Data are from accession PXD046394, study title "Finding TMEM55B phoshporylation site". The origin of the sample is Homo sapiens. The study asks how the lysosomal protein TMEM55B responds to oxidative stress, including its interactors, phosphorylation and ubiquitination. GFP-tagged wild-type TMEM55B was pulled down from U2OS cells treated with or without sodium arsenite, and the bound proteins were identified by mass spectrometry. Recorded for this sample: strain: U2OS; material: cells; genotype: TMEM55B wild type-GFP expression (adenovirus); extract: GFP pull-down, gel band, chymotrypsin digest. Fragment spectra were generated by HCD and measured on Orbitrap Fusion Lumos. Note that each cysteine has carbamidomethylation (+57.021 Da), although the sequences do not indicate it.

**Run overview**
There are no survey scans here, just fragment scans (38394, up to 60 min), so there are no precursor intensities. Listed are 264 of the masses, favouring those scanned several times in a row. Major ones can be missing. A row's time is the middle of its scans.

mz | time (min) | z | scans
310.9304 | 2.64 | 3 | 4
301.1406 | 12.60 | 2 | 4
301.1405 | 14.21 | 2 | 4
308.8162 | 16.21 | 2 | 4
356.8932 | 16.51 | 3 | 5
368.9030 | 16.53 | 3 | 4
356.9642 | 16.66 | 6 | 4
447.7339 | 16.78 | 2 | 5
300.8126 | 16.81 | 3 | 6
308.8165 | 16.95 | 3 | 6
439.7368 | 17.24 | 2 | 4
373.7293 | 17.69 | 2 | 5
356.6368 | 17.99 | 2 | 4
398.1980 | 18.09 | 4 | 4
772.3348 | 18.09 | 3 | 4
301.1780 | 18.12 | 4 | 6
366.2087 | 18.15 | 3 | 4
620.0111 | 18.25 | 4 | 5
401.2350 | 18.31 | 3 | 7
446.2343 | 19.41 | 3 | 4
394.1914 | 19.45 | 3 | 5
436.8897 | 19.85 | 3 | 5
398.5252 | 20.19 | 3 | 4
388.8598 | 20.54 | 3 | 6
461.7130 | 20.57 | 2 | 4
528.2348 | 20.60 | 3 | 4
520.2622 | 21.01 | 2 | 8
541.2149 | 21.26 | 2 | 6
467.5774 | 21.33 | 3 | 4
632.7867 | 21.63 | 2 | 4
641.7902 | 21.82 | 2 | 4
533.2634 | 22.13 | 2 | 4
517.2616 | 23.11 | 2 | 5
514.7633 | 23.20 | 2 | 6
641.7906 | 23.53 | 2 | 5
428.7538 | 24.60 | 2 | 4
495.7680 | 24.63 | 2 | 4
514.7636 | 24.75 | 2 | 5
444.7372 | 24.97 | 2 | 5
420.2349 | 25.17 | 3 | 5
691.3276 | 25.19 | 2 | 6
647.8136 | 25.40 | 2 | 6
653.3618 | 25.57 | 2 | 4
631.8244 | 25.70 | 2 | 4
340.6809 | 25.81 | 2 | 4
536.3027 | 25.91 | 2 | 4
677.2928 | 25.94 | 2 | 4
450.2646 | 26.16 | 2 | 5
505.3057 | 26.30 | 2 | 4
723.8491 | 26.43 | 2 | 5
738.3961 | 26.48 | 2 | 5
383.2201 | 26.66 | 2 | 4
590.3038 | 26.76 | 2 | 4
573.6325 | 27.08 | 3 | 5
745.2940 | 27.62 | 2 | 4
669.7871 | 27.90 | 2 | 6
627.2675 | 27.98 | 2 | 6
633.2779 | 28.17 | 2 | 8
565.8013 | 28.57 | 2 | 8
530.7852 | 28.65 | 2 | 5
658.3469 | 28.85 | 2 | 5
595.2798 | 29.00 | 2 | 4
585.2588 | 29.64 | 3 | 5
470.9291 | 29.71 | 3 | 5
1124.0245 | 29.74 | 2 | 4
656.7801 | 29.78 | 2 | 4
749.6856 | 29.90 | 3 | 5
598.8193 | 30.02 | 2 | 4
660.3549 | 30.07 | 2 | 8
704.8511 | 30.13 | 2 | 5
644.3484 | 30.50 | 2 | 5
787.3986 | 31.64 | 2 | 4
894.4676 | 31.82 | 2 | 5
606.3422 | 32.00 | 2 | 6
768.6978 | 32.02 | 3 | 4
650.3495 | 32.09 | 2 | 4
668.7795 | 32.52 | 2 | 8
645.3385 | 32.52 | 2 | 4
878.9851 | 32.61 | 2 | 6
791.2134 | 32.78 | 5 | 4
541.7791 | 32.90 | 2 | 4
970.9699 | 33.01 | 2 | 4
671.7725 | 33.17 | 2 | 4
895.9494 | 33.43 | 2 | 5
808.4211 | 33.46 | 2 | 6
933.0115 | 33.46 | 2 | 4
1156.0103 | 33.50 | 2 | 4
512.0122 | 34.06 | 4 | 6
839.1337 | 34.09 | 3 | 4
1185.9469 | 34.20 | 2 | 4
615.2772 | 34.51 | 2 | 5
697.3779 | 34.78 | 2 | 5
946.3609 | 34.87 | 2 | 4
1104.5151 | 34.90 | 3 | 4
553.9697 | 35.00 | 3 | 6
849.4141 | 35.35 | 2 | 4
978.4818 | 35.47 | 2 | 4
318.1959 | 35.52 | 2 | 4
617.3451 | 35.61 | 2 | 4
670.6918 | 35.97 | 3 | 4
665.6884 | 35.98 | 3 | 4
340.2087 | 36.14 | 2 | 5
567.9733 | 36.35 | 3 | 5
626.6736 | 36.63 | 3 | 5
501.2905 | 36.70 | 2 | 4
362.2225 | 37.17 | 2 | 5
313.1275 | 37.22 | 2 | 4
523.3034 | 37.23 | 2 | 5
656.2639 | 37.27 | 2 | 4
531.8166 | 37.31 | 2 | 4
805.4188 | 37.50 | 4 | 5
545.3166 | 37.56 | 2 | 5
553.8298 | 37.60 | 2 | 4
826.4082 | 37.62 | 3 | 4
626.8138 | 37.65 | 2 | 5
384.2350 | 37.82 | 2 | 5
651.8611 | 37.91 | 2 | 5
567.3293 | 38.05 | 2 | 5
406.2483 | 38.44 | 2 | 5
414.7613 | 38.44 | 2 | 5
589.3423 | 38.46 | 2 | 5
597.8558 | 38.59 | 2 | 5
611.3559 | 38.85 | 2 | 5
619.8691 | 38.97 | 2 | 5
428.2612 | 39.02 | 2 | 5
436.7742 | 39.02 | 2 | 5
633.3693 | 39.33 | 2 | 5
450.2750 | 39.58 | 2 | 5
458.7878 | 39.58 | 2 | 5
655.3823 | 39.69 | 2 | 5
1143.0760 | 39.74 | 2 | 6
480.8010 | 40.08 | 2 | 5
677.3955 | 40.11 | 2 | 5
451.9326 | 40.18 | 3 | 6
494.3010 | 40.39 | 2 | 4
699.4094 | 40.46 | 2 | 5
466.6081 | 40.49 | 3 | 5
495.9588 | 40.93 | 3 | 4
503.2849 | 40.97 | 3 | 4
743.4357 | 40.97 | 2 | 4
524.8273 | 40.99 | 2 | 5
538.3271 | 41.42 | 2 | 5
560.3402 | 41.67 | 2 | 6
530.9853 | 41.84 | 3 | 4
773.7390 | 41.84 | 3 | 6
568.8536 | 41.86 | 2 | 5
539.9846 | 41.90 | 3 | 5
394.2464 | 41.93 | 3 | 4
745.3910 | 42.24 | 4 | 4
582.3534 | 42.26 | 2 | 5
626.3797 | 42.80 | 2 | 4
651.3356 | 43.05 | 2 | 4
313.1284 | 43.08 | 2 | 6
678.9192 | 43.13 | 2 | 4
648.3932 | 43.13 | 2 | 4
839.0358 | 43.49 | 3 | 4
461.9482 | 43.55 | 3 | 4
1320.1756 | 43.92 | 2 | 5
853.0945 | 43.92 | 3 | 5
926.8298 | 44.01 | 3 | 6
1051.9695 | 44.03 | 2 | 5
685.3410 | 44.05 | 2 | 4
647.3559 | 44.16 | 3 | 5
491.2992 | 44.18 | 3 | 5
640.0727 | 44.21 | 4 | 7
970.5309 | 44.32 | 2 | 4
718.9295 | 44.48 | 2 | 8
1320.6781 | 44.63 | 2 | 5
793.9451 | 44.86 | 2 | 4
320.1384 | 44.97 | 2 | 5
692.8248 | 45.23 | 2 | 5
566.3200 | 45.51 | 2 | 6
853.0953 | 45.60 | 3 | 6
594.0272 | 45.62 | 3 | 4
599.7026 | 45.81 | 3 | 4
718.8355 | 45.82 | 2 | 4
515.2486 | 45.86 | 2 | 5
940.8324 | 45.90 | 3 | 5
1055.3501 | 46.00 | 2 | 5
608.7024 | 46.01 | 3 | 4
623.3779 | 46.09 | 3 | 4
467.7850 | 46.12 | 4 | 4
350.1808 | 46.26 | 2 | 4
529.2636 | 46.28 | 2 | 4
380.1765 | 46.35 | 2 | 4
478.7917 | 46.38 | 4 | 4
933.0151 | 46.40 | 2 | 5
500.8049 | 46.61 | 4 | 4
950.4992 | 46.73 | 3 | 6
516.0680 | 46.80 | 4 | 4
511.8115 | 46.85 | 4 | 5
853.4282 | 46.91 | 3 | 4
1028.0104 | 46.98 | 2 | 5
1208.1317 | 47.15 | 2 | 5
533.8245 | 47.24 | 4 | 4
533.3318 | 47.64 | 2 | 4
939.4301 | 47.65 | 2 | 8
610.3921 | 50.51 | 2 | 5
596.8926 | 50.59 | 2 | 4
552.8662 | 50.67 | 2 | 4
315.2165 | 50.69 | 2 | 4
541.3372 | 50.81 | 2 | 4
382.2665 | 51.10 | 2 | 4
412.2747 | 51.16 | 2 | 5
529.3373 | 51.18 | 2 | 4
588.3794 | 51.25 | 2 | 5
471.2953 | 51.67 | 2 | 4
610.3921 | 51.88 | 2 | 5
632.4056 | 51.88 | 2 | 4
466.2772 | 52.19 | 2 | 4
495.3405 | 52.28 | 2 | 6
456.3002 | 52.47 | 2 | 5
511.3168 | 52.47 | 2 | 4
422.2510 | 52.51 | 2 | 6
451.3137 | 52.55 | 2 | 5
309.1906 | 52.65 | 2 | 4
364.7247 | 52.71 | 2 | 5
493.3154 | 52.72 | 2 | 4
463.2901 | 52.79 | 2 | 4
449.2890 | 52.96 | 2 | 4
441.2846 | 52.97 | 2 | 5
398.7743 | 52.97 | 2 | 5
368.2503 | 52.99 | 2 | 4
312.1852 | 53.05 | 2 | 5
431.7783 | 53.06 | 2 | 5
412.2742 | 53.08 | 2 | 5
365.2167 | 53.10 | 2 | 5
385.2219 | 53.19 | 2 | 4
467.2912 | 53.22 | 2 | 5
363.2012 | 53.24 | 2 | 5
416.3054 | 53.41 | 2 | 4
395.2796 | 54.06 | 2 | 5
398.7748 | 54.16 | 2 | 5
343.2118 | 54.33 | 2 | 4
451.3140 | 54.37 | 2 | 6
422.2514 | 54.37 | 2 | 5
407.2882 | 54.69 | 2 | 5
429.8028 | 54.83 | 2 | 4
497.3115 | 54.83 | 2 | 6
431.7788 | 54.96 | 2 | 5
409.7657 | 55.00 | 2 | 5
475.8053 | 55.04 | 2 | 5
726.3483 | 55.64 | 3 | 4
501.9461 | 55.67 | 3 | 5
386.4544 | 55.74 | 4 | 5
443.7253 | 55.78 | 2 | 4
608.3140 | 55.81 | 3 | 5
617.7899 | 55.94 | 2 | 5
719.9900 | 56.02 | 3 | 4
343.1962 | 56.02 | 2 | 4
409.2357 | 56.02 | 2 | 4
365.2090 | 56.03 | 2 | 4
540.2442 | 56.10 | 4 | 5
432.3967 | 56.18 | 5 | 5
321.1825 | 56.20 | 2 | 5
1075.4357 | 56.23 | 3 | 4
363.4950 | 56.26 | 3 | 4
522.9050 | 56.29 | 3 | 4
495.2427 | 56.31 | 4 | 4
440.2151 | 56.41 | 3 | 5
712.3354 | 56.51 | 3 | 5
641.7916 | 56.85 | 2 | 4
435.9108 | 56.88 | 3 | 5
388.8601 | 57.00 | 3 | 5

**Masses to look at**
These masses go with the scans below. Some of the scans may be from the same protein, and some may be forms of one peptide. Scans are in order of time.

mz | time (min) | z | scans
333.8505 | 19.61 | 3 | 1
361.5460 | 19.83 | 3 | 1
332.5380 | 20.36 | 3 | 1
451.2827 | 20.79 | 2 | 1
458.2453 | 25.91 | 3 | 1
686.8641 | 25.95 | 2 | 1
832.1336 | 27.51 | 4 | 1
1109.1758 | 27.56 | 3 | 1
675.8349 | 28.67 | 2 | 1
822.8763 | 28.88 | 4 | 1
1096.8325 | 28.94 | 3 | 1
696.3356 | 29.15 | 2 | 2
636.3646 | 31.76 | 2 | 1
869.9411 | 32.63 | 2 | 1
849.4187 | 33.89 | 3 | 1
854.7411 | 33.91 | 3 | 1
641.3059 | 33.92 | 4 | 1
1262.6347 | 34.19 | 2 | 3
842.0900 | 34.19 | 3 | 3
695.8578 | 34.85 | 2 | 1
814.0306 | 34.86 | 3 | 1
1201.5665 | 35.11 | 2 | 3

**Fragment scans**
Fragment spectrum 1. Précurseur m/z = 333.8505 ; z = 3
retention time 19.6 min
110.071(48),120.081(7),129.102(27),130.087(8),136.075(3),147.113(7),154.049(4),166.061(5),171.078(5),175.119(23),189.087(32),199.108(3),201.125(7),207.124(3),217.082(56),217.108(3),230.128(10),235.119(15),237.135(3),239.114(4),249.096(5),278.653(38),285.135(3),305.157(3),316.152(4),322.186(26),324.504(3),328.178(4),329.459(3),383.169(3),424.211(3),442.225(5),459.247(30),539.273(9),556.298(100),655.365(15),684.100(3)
Peak annotations:
imm. H 110.071
imm. F 120.081
y1 175.119
internal-SE-CO 189.087
b2-NH3 199.108
internal-PH-CO 207.124
internal-SE 217.082
y3++ 230.128
internal-PH 235.119
y4++ 278.653
internal-HF 285.135
y2-NH3 305.157
internal-SEV 316.152
y2 322.186
prec-NH3+++ 328.178
y3 459.247
y4-NH3 539.273
y4 556.298
y5 655.365
Peptide call: KSEVPHFR (almost certain)
Source protein: Protein PHTF2 (PHTF2, Q8N3S3)

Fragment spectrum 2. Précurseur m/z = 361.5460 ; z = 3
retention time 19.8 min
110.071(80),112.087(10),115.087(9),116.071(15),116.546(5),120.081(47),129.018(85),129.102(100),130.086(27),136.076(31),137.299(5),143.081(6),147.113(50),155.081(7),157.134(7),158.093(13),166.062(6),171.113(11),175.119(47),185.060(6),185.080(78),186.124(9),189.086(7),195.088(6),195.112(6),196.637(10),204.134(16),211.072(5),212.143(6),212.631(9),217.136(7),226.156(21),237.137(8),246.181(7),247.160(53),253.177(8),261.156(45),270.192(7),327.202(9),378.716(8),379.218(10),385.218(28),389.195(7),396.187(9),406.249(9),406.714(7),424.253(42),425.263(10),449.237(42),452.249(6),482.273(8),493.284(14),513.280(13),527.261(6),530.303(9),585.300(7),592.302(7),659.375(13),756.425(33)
Peak annotations:
y1-H2O 129.102
y1-NH3 130.086
y1 147.113
a2 171.113
y2-H2O 186.124
y2 204.134
b4++ 212.631
y3 261.156
b3 327.202
y8++ 378.716
b4-H2O 406.249
b4 424.253
y5 449.237
y7 659.375
y8 756.425
Peptide call: TPKPPLSTGGK (almost certain)
Source protein: Protein PHTF2 (PHTF2, Q8N3S3)

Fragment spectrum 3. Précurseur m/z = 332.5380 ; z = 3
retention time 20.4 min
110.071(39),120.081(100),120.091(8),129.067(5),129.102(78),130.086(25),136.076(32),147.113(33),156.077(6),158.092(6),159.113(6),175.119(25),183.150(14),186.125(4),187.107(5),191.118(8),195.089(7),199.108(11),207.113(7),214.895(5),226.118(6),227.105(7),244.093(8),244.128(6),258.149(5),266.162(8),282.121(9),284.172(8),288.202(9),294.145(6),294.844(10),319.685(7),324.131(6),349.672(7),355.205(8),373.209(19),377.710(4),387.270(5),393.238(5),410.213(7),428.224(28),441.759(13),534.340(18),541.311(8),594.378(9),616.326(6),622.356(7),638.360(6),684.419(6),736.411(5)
Peak annotations:
imm. H 110.071
y1-H2O 129.102
y1-NH3 130.086
y1 147.113
y3++ 207.113
y2-H2O 266.162
y2 284.172
y5++ 319.685
y4 541.311
y5 638.360
Peptide call: KTKPKEHK (almost certain)
Source protein: Transcriptional regulator ATRX (ATRX, P46100)

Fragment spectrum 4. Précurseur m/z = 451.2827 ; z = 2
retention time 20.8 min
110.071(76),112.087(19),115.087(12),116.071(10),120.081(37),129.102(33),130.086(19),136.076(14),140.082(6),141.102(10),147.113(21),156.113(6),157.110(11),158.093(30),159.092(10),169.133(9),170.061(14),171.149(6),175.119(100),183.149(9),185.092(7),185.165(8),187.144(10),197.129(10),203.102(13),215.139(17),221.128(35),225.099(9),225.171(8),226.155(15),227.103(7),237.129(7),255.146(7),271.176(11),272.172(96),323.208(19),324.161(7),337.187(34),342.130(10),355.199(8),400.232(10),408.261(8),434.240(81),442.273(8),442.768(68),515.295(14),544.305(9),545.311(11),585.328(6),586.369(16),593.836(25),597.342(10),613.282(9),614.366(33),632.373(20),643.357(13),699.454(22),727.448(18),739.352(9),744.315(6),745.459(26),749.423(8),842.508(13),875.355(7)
Peak annotations:
imm. R-NH3 112.087
y1-H2O 157.110
y1-NH3 158.093
y1 175.119
y2-NH3 271.176
prec-NH3++ 442.768
b5 515.295
y5-NH3 544.305
a6 586.369
b6-NH3 597.342
b6 614.366
y6 632.373
a7 699.454
b7 727.448
y7 745.459
Peptide call: RLASSVLR (highly likely)
Source protein: Large ribosomal subunit protein eL19 (RPL19, P84098)

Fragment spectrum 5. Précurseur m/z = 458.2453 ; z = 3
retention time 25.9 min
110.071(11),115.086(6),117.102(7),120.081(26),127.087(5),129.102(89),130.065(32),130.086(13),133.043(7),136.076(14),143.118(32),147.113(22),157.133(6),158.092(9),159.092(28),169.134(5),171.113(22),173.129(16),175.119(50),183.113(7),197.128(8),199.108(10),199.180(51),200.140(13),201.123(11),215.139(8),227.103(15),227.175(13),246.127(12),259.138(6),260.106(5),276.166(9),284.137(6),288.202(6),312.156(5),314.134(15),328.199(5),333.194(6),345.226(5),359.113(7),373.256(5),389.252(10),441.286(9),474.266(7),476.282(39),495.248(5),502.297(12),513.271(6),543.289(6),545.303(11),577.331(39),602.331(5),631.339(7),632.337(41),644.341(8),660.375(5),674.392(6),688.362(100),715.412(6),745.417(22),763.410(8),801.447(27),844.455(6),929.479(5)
Peak annotations:
y1-NH3 158.092
imm. W 159.092
y1 175.119
b2-NH3 183.113
b2 200.140
y2-NH3 259.138
y2 276.166
internal-PES 314.134
y3 389.252
y4 476.282
b5 513.271
y5 577.331
y6 763.410
y8-H2O 929.479
Peptide call: AKPESPWTSLTR (almost certain)
Source protein: Protein PHTF2 (PHTF2, Q8N3S3)
Likely interfering peptide: LLGEEVVR [z=2] - b2 227.175, y3 373.256, y4 502.297, y5 631.339, y6 688.362, y7 801.447

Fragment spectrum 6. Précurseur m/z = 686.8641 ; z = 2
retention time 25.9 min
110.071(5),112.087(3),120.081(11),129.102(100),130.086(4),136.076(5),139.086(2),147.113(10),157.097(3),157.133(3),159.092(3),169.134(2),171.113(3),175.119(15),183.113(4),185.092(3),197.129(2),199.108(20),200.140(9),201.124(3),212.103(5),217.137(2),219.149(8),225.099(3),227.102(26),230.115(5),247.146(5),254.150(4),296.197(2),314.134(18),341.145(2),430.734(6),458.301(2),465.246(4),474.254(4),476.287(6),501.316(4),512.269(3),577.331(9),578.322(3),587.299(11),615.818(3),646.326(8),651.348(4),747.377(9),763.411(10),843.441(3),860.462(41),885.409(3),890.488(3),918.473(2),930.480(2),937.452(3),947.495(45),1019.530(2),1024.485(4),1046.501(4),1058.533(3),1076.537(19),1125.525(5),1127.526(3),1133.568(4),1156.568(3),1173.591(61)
Same neutral mass as scan 5, at another charge and at about the same time. The peaks in common include scan 5's b2, y1, y4, y5 and y6.
Peak annotations:
imm. R-NH3 112.087
internal-SP-CO 157.097
imm. W 159.092
y1 175.119
b2-NH3 183.113
internal-SP 185.092
internal-PE-CO 199.108
b2 200.140
internal-SL 201.124
internal-PE 227.102
internal-PES 314.134
y7++ 430.734
y8-H2O++ 465.246
y8++ 474.254
y4 476.287
y5 577.331
y10++ 587.299
y11++ 651.348
y6 763.411
y7-NH3 843.441
y7 860.462
y8 947.495
y9-H2O 1058.533
y9 1076.537
y10-NH3 1156.568
y10 1173.591
Peptide call: AKPESPWTSLTR (almost certain)
Source protein: Protein PHTF2 (PHTF2, Q8N3S3)

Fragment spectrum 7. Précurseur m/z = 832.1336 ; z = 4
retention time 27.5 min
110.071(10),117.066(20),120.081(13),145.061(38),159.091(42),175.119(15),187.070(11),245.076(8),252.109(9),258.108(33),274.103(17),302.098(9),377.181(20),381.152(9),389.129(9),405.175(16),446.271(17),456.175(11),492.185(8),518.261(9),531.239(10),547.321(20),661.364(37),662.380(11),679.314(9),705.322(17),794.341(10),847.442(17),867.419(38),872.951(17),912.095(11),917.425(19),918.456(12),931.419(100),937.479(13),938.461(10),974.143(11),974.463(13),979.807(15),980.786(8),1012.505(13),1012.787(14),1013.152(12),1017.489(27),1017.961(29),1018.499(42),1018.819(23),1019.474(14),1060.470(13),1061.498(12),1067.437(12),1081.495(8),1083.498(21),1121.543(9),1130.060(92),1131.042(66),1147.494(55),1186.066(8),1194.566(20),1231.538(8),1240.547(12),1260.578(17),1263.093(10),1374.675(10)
Peak annotations:
imm. H 110.071
a2 117.066
b2 145.061
imm. W 159.091
y1 175.119
internal-GE 187.070
internal-ED 245.076
internal-NH 252.109
b3 274.103
internal-GED 302.098
internal-NHE 381.152
b4 389.129
y4 446.271
y5 547.321
y6 661.364
y12-NH3++ 679.314
y7 847.442
y15++ 872.951
y16++ 937.479
y25+++ 979.807
y17++ 1017.489
b10 1067.437
y19-NH3++ 1121.543
y20-NH3++ 1186.066
y20++ 1194.566
b22-NH3++ 1231.538
y11-NH3 1260.578
y21++ 1263.093
y12 1374.675
Peptide call: SGEDGIQNHEPQCETIRPEETAWNTGTLR (almost certain)
Source protein: Protein PHTF2 (PHTF2, Q8N3S3)
Likely interfering peptide: AADFLSEPEGGPEM[+15.9949]AK [z=2] - b3 258.108, b4 405.175, b5 518.261, y7 705.322, y9 931.419, y11 1147.494

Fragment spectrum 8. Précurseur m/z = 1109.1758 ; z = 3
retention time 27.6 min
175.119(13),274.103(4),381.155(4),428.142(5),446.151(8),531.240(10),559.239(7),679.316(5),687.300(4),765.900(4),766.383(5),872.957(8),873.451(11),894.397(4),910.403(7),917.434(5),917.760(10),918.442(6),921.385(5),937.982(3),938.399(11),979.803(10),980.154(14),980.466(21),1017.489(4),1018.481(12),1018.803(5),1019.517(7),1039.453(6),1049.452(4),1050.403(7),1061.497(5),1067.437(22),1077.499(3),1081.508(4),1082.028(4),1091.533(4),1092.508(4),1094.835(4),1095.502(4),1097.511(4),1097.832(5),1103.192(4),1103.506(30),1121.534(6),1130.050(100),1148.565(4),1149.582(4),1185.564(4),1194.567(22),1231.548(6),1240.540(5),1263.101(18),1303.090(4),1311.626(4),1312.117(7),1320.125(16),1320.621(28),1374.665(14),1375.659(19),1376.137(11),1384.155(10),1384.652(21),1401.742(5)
Same neutral mass as scan 7, in a different charge state and at about the same time. Shared peaks include that scan's b3, b10, y1, y12, y15++, y17++, y20++ and y21++.
Peak annotations:
y1 175.119
b3 274.103
internal-NHE 381.155
b5-H2O 428.142
b5 446.151
a6 531.240
b6 559.239
y12-NH3++ 679.316
b7 687.300
y13++ 765.900
y15++ 872.957
a9 910.403
b9-NH3 921.385
b9 938.399
y17++ 1017.489
y9 1019.517
b10-NH3 1050.403
b10 1067.437
y18++ 1081.508
prec-H2O+++ 1103.192
prec-NH3+++ 1103.506
y19-NH3++ 1121.534
y19++ 1130.050
y10 1148.565
y20-H2O++ 1185.564
y20++ 1194.567
b22-NH3++ 1231.548
y21++ 1263.101
y22-NH3++ 1311.626
y22-NH3++ M+1 1312.117
y22++ 1320.125
y22++ M+1 1320.621
y12 1374.665
y23-NH3++ 1375.659
y23++ 1384.155
y23++ M+1 1384.652
Peptide call: SGEDGIQNHEPQCETIRPEETAWNTGTLR (almost certain)
Source protein: Protein PHTF2 (PHTF2, Q8N3S3)

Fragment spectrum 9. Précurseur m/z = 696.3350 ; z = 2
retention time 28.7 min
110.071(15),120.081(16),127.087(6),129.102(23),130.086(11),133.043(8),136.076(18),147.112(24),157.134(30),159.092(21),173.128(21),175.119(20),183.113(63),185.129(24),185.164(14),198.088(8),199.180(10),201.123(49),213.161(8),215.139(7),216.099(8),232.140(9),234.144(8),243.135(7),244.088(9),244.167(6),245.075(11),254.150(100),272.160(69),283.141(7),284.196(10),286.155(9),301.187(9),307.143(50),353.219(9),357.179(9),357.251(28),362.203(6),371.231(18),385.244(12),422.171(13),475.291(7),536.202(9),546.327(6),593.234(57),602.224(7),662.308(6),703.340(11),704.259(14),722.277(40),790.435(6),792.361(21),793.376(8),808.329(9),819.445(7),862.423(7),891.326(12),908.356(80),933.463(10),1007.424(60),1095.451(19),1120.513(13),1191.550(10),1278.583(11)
Peak annotations:
y1-H2O 129.102
y1-NH3 130.086
imm. C(cam) 133.043
y1 147.112
internal-AI-CO 157.134
imm. W 159.092
a2 173.128
b2-H2O 183.113
internal-AI 185.129
internal-IV-CO 185.164
b2 201.123
internal-IV 213.161
a3 244.167
b3-H2O 254.150
b3 272.160
internal-AIV 284.196
internal-VW 286.155
y2 307.143
a4 357.251
internal-SAIV 371.231
b4 385.244
y3 422.171
y5 593.234
y6-H2O 704.259
y6 722.277
y7-NH3 891.326
y7 908.356
y8 1007.424
y9 1120.513
y10 1191.550
y11 1278.583
Peptide call: ISAIVWEGNDCK (almost certain)
Source protein: Protein PHTF2 (PHTF2, Q8N3S3)

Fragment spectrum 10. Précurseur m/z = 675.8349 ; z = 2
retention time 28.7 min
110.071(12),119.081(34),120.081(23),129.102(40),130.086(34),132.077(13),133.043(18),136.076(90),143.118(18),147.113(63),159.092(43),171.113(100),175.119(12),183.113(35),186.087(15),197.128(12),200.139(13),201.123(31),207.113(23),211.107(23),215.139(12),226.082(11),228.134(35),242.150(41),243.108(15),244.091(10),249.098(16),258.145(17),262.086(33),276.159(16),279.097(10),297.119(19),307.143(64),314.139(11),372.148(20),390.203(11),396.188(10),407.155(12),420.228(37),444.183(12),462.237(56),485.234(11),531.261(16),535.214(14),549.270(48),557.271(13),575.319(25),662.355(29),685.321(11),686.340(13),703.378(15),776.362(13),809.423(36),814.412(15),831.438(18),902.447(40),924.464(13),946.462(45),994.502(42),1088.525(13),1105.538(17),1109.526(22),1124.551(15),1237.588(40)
Peak annotations:
y1-H2O 129.102
y1-NH3 130.086
imm. Y 136.076
a2 143.118
y1 147.113
imm. W 159.092
b2 171.113
b3 242.150
internal-DQ 244.091
y2-H2O 258.145
y2 276.159
internal-YD 279.097
internal-YDQ 407.155
y3 462.237
internal-DQQI 485.234
internal-YDQQ 535.214
internal-QIWE 557.271
y4 575.319
y5 703.378
b7 776.362
y6-NH3 814.412
y6 831.438
y7 946.462
y8 1109.526
y10 1237.588
Peptide call: IGAYDQQIWEK (almost certain)
Source protein: Protein PHTF2 (PHTF2, Q8N3S3) (or a close relative)
Likely interfering peptide: LNQGQFIELCK [z=2] - b2 228.134, y2 307.143, y3 420.228, y4 549.270, y5 662.355, y6 809.423, y8 994.502

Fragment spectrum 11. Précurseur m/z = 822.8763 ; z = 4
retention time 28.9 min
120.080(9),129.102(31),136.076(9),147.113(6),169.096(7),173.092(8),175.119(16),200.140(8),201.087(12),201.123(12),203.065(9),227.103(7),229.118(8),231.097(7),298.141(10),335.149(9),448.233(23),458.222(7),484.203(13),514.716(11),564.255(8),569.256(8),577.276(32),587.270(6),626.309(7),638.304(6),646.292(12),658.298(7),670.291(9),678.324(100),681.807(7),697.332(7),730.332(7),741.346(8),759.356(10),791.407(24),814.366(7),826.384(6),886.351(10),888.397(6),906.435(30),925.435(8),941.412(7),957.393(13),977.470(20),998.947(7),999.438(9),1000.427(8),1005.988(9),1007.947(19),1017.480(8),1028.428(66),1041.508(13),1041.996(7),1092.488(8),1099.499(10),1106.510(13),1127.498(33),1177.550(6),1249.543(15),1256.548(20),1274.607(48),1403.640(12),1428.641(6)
Peak annotations:
internal-PA 169.096
internal-TA 173.092
y1 175.119
internal-AK 200.140
internal-AE 201.087
internal-VE-CO 201.123
b2 203.065
internal-EP 227.103
internal-VE 229.118
internal-ET 231.097
internal-EPA 298.141
y2 335.149
y3 448.233
internal-EEAK 458.222
internal-PAEAD 484.203
b10++ 514.716
b11++ 564.255
y4 577.276
b13-H2O++ 670.291
y5 678.324
y6 791.407
b8 886.351
y7 906.435
b9 957.393
y8 977.470
b19-H2O++ 998.947
b19-NH3++ 999.438
a10 1000.427
b19++ 1007.947
b10 1028.428
a11 1099.499
y9 1106.510
b11 1127.498
y10 1177.550
b24++ 1249.543
b12 1256.548
y11 1274.607
y12 1403.640
Peptide call: SDEPARDDAAVETAEEAKEPAEADITELCR (almost certain)
Source protein: Biogenesis of lysosome-related organelles complex 1 subunit 2 (BLOC1S2, Q6QNY1)

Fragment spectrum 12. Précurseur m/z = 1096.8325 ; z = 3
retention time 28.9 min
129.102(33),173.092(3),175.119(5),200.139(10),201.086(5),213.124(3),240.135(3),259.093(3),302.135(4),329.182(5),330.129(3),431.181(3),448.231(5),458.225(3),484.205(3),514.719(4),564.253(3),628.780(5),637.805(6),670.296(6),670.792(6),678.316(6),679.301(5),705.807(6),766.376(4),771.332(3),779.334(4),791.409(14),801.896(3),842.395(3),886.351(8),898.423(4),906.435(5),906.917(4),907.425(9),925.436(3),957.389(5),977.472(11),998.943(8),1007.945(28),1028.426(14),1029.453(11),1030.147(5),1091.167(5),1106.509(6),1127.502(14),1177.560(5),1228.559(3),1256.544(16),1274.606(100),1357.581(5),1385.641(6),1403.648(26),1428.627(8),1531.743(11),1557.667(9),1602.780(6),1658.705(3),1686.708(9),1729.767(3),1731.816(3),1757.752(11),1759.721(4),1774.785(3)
Same neutral mass as scan 11, at another charge and at about the same time. Shared peaks include scan 11's y5, y6, y7, y8, y9, y10, y11 and y12.
Peak annotations:
internal-TA 173.092
y1 175.119
internal-AK 200.139
internal-AE 201.086
internal-EE 259.093
internal-ETA 302.135
internal-EAK 329.182
internal-AEE 330.129
internal-ETAE 431.181
y3 448.231
internal-EEAK 458.225
internal-PAEAD 484.205
b10++ 514.719
b11++ 564.253
b12++ 628.780
y11++ 637.805
b13-H2O++ 670.296
b13-NH3++ 670.792
y5 678.316
b13++ 679.301
b14-H2O++ 705.807
y13++ 766.376
b7 771.332
b15++ 779.334
y6 791.409
y14++ 801.896
b8 886.351
y7 906.435
b9 957.389
y8 977.472
b19-H2O++ 998.943
b19++ 1007.945
b10 1028.426
prec-NH3+++ 1091.167
y9 1106.509
b11 1127.502
y10 1177.560
b12 1256.544
y11 1274.606
b13 1357.581
y12-H2O 1385.641
y12 1403.648
b14 1428.627
y13 1531.743
b15 1557.667
y14 1602.780
a16 1658.705
b16 1686.708
y15 1731.816
b17 1757.752
Peptide call: SDEPARDDAAVETAEEAKEPAEADITELCR (almost certain)
Source protein: Biogenesis of lysosome-related organelles complex 1 subunit 2 (BLOC1S2, Q6QNY1)

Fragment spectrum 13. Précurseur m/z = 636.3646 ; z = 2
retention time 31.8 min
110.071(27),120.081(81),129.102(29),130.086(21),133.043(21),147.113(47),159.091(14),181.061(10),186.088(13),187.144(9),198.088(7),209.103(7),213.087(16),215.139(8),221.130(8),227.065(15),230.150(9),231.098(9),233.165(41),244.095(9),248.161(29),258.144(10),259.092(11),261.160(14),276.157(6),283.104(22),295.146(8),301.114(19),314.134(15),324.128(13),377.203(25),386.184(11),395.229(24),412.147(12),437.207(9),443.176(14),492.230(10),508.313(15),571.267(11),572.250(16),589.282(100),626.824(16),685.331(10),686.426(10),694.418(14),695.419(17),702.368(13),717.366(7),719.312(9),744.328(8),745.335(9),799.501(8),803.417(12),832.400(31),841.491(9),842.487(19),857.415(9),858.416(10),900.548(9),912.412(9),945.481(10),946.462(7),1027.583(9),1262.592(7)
Peak annotations:
y1-H2O 129.102
y1-NH3 130.086
y1 147.113
a2 231.098
b2 259.092
y6 686.426
y7 799.501
y8 900.548
Peptide call: EELTLVNNVLK (highly likely)
Source protein: Protein PHTF2 (PHTF2, Q8N3S3)
Likely interfering peptide: LFTFHADICTLPDTEK [z=3] - b2 261.160, y2 276.157, y3 377.203, y4 492.230, y5 589.282, y6 702.368, b6 717.366, y7 803.417, b7 832.400, b8 945.481, y11 1262.592

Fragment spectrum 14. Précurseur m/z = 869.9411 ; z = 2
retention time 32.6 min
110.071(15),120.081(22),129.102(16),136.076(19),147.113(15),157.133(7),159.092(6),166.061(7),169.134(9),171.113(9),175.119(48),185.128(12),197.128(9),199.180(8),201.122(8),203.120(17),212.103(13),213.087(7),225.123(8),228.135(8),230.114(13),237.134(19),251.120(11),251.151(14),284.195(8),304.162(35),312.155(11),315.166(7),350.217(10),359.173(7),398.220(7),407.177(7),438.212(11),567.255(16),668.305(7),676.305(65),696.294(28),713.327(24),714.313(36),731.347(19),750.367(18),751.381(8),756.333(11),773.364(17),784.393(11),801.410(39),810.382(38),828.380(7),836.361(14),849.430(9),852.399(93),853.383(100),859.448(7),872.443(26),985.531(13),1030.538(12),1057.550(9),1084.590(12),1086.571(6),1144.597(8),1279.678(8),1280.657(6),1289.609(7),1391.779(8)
Peak annotations:
imm. F 120.081
y1-H2O 129.102
y1 147.113
a2 251.120
y3-NH3 315.166
b3 407.177
y8-NH3 784.393
y8 801.410
b7-H2O 849.430
y9 872.443
y10 985.531
y11 1084.590
Peptide call: FMQTFVLAPEGSVANK (highly likely)
Source protein: Ras GTPase-activating protein-binding protein 1 (G3BP1, Q13283)

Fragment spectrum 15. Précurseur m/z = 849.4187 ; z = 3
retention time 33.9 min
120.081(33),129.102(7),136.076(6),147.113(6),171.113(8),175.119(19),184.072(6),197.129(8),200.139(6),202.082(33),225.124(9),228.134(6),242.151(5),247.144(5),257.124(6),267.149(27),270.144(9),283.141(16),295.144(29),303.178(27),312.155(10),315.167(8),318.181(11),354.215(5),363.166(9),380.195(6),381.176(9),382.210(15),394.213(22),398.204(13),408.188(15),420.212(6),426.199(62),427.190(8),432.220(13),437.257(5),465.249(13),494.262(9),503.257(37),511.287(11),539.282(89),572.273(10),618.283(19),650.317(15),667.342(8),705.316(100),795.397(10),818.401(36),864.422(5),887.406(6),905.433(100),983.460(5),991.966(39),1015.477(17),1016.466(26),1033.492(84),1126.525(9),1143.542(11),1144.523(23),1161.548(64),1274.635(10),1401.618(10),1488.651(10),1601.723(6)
Peak annotations:
imm. F 120.081
y1-H2O 129.102
y1 147.113
y5++ 267.149
b2 295.144
b3 394.213
y4 420.212
a4 437.257
b4 465.249
y20-NH3++ 983.460
y20++ 991.966
y14 1401.618
y15 1488.651
y16 1601.723
Peptide call: FFVAVPGQVISPQSSSSGTDLTGDK plus a sodium ion in place of a proton (+21.982 Da), site not determined (about even)
Source protein: C-Jun-amino-terminal kinase-interacting protein 4 (SPAG9, O60271), if the peptide is right

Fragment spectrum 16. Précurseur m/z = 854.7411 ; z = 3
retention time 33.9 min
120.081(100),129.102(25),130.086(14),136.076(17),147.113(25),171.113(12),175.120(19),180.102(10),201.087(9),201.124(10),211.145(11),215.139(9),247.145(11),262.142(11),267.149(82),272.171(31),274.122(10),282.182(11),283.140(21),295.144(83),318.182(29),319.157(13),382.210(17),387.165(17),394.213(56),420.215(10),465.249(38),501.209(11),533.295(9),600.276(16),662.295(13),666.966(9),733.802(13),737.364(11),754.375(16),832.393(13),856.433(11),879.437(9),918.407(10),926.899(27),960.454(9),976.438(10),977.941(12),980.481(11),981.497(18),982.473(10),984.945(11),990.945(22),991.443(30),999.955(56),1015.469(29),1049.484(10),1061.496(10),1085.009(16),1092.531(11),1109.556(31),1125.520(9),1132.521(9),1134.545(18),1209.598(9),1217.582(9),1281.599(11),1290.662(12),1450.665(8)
Peak annotations:
imm. F 120.081
y1-H2O 129.102
y1-NH3 130.086
y1 147.113
internal-VA 171.113
internal-IS 201.124
internal-LT 215.139
internal-FV 247.145
y2 262.142
y5++ 267.149
internal-PGQ 283.140
b2 295.144
internal-FVA 318.182
y3 319.157
internal-VPGQ 382.210
b3 394.213
y4 420.215
b4 465.249
y5 533.295
y20-H2O++ 990.945
y20-NH3++ 991.443
y20++ 999.955
y21++ 1049.484
y22++ 1085.009
y23-H2O++ 1125.520
y23++ 1134.545
Peptide call: FFVAVPGQVISPQSSSSGTDLTGDK + a potassium ion in place of a proton (+37.956 Da) (site open) (about even)
Source protein: C-Jun-amino-terminal kinase-interacting protein 4 (SPAG9, O60271), if the peptide is right

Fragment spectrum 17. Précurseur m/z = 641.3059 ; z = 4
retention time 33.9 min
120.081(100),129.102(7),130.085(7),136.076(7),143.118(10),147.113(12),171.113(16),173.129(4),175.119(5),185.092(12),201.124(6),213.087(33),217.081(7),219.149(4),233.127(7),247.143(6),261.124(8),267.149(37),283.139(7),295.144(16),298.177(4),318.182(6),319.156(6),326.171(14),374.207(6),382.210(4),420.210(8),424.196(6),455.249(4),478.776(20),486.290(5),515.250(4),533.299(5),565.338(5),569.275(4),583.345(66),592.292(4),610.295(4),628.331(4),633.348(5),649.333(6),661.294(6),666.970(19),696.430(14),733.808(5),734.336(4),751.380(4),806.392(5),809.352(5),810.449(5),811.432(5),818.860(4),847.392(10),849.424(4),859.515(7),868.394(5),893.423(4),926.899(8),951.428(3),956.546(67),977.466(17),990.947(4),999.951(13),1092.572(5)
Peak annotations: none
Peptide call: unidentified

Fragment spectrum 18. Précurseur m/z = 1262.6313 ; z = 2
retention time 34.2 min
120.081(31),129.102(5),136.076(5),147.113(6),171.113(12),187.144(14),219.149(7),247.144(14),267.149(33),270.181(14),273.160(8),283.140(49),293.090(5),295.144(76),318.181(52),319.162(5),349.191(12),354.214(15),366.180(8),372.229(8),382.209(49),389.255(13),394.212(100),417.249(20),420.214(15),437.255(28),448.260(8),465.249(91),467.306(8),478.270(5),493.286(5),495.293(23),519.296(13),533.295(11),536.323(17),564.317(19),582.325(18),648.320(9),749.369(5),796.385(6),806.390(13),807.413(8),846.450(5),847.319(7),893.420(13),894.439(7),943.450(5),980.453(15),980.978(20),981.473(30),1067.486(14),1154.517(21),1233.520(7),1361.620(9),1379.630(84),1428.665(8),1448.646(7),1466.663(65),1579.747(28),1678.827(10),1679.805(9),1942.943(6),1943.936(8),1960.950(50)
Peak annotations:
imm. F 120.081
y1-H2O 129.102
y1 147.113
internal-VA 171.113
internal-FV-CO 219.149
internal-FV 247.144
a2 267.149
internal-VAV 270.181
internal-PGQ 283.140
b2 295.144
internal-FVA 318.181
y3 319.162
internal-VPGQ 382.209
b3 394.212
internal-FVAV 417.249
a4 437.255
b4 465.249
internal-PGQVI 495.293
y5 533.295
a5 536.323
b5 564.317
internal-PGQVIS 582.325
y6 648.320
y7 749.369
y8 806.390
b8 846.450
y9 893.420
y10 980.453
y20++ 980.978
y20++ M+1 981.473
y11 1067.486
y12 1154.517
y14-H2O 1361.620
y14 1379.630
y15-H2O 1448.646
y15 1466.663
y16 1579.747
y17 1678.827
y20-H2O 1942.943
y20-NH3 1943.936
y20 1960.950
Peptide call: FFVAVPGQVISPQSSSSGTDLTGDK (almost certain)
Source protein: C-Jun-amino-terminal kinase-interacting protein 4 (SPAG9, O60271)

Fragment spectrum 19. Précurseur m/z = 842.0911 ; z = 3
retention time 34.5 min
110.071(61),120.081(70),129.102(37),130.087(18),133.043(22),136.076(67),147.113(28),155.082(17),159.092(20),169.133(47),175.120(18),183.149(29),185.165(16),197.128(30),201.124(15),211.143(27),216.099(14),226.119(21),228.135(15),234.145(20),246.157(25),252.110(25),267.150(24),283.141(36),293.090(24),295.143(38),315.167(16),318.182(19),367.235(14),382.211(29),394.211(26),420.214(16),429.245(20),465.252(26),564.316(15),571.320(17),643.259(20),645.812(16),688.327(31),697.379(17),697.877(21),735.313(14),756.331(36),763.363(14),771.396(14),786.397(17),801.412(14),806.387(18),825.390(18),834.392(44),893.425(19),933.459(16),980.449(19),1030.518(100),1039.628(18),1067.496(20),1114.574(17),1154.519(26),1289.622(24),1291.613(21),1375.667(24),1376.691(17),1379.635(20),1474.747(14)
Same neutral mass as scan 18, in a different charge state and at about the same time. Shared peaks include scan 18's b5, y1, y8, y9, y10, y11, y12 and y14.
Peak annotations:
imm. F 120.081
y1-H2O 129.102
y1-NH3 130.087
y1 147.113
y5++ 267.150
internal-PGQ 283.141
b2 295.143
internal-FVA 318.182
internal-VAVP 367.235
internal-VPGQ 382.211
b3 394.211
y4 420.214
b4 465.252
b5 564.316
y8 806.387
y9 893.425
y10 980.449
y21++ 1030.518
y11 1067.496
y12 1154.519
y14 1379.635
Peptide call: FFVAVPGQVISPQSSSSGTDLTGDK (almost certain)
Source protein: C-Jun-amino-terminal kinase-interacting protein 4 (SPAG9, O60271)
Likely interfering peptide: FNDEHIPDSPFVVPVASLSDDAR [z=3] - y1 175.120, y2 246.157, b6 756.331, y7 763.363, y8 834.392, y9 933.459

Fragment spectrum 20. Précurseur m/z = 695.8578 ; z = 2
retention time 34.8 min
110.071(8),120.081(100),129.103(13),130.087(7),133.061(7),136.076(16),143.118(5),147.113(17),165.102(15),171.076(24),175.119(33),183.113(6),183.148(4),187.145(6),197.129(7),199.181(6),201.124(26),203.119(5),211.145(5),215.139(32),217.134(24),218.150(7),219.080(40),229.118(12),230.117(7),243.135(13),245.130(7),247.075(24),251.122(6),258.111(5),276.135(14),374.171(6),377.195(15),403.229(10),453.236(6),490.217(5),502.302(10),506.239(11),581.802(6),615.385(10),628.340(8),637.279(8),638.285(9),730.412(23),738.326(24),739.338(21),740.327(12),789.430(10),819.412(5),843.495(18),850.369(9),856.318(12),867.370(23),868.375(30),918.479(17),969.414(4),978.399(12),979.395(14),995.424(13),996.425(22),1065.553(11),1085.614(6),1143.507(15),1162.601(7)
Peak annotations:
imm. F 120.081
y1-H2O 129.103
y1-NH3 130.087
y1 147.113
a2 201.124
y2 218.150
b2 229.118
internal-PFE 374.171
y10++ 581.802
y7 789.430
y8 918.479
y9 1065.553
y10 1162.601
Peptide call: DLPFETLEVEAK (almost certain)
Source protein: Large ribosomal subunit protein mL39 (MRPL39, Q9NYK5)

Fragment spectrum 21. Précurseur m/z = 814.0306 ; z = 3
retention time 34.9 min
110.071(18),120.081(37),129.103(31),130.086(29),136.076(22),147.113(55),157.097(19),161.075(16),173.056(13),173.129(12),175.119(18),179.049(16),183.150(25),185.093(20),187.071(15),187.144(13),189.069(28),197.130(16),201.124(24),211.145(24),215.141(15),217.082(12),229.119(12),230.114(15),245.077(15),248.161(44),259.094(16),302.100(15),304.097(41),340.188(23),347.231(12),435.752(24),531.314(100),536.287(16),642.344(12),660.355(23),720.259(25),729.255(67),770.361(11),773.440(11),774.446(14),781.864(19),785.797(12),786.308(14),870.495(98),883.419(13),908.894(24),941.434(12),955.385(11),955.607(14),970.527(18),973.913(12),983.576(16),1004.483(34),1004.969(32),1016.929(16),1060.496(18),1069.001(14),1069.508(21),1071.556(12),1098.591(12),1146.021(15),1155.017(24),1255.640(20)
Peak annotations:
y1-H2O 129.103
y1-NH3 130.086
y1 147.113
internal-PS-CO 157.097
a2 161.075
internal-GD 173.056
internal-VT-CO 173.129
internal-LP-CO 183.150
internal-PS 185.093
internal-EG 187.071
b2 189.069
internal-VT 201.124
internal-LP 211.145
internal-ES 217.082
internal-DL 229.119
internal-DE 245.077
y2 248.161
internal-GDE 302.100
b3 304.097
internal-PLE 340.188
y3 347.231
y8++ 435.752
y5 531.314
y6-H2O 642.344
y6 660.355
y7 773.440
y8 870.495
y9 983.576
y19++ 1004.483
y20-NH3++ 1060.496
y20++ 1069.001
y20++ M+1 1069.508
y10 1098.591
y22-H2O++ 1146.021
y22++ 1155.017
Peptide call: MGDEGGESELLGEDLPLEPSVTK plus a calcium ion in place of two protons (+37.947 Da), site not determined (highly likely)
Source protein: C-Jun-amino-terminal kinase-interacting protein 4 (SPAG9, O60271)

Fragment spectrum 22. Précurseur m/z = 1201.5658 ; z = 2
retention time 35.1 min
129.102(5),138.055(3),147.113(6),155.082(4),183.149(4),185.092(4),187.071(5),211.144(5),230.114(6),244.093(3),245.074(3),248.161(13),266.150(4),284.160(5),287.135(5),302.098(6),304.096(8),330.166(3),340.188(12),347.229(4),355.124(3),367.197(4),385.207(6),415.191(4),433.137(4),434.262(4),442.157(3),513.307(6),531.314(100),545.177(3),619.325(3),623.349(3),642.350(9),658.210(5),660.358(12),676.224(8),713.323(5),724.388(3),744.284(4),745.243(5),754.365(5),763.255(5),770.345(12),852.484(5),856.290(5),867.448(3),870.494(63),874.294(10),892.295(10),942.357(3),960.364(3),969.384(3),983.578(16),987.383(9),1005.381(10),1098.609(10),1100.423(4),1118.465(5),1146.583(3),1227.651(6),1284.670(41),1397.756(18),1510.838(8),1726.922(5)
Relative to scan 21, this peptide measures about 37.95 Da lighter. Recurring here: scan 21's y1, y2, y3, y5, y6, y8, y9 and y10.
Peak annotations:
y1-H2O 129.102
y1 147.113
internal-LP-CO 183.149
internal-PS 185.092
internal-EG 187.071
internal-LP 211.144
internal-EGG 244.093
y2 248.161
internal-PSV-H2O 266.150
internal-PSV 284.160
internal-GDE 302.098
b3 304.096
internal-SEL 330.166
internal-PLE 340.188
y3 347.229
internal-PSVT 385.207
b4 433.137
y4 434.262
y5-H2O 513.307
y5 531.314
y6-H2O 642.350
b7-H2O 658.210
y6 660.358
b7 676.224
b8-H2O 745.243
b8 763.255
y8-H2O 852.484
y8 870.494
b9-H2O 874.294
b9 892.295
y9 983.578
b10-H2O 987.383
b10 1005.381
y10 1098.609
b11 1118.465
y11 1227.651
y12 1284.670
y13 1397.756
y14 1510.838
y16 1726.922
Peptide call: MGDEGGESELLGEDLPLEPSVTK (almost certain)
Source protein: C-Jun-amino-terminal kinase-interacting protein 4 (SPAG9, O60271)

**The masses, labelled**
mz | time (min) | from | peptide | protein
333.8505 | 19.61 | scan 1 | KSEVPHFR | PHTF2
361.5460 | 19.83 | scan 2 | TPKPPLSTGGK | PHTF2
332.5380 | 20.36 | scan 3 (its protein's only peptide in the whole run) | KTKPKEHK | ATRX (rests on one peptide)
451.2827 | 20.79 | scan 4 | RLASSVLR | RPL19
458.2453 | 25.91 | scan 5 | AKPESPWTSLTR | PHTF2
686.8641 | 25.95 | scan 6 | AKPESPWTSLTR | PHTF2
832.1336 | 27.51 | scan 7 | SGEDGIQNHEPQCETIRPEETAWNTGTLR | PHTF2
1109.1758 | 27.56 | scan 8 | SGEDGIQNHEPQCETIRPEETAWNTGTLR | PHTF2
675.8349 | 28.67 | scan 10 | IGAYDQQIWEK | PHTF2 (or a close relative)
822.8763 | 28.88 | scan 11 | SDEPARDDAAVETAEEAKEPAEADITELCR | BLOC1S2
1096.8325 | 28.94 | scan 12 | SDEPARDDAAVETAEEAKEPAEADITELCR | BLOC1S2
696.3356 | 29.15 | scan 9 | ISAIVWEGNDCK | PHTF2
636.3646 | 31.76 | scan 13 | EELTLVNNVLK | PHTF2
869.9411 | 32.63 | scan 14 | FMQTFVLAPEGSVANK | G3BP1
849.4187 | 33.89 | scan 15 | FFVAVPGQVISPQSSSSGTDLTGDK with a sodium ion in place of a proton (+21.982 Da) (unlocalised) (only a guess) | SPAG9, if the peptide is right
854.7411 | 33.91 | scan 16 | FFVAVPGQVISPQSSSSGTDLTGDK with a potassium ion in place of a proton (+37.956 Da) (unlocalised) (only a guess) | SPAG9, if the peptide is right
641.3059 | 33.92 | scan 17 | unknown | -
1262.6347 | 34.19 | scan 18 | FFVAVPGQVISPQSSSSGTDLTGDK | SPAG9
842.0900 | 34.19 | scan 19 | FFVAVPGQVISPQSSSSGTDLTGDK | SPAG9
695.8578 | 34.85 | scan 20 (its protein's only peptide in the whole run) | DLPFETLEVEAK | MRPL39 (rests on one peptide)
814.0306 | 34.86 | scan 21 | MGDEGGESELLGEDLPLEPSVTK and a calcium ion in place of two protons (+37.947 Da), position not fixed by the fragments | SPAG9
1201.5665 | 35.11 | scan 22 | MGDEGGESELLGEDLPLEPSVTK | SPAG9

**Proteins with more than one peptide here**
- Scans 1, 2, 5, 6, 7, 8, 9, 10 and 13: 7 peptides of Protein PHTF2 (PHTF2, Q8N3S3). These scans cover residues 50-60, 102-113, 191-201, 288-316, 462-473, 599-606 and 720-730 of its 785 residues. 1 of the peptides could also come from a close relative.
- Scans 18, 19, 21 and 22: 2 peptides of C-Jun-amino-terminal kinase-interacting protein 4 (SPAG9, O60271). These scans cover residues 1228-1252 and 1283-1305 of its 1321 residues. Scans 15 and 16 may belong here too.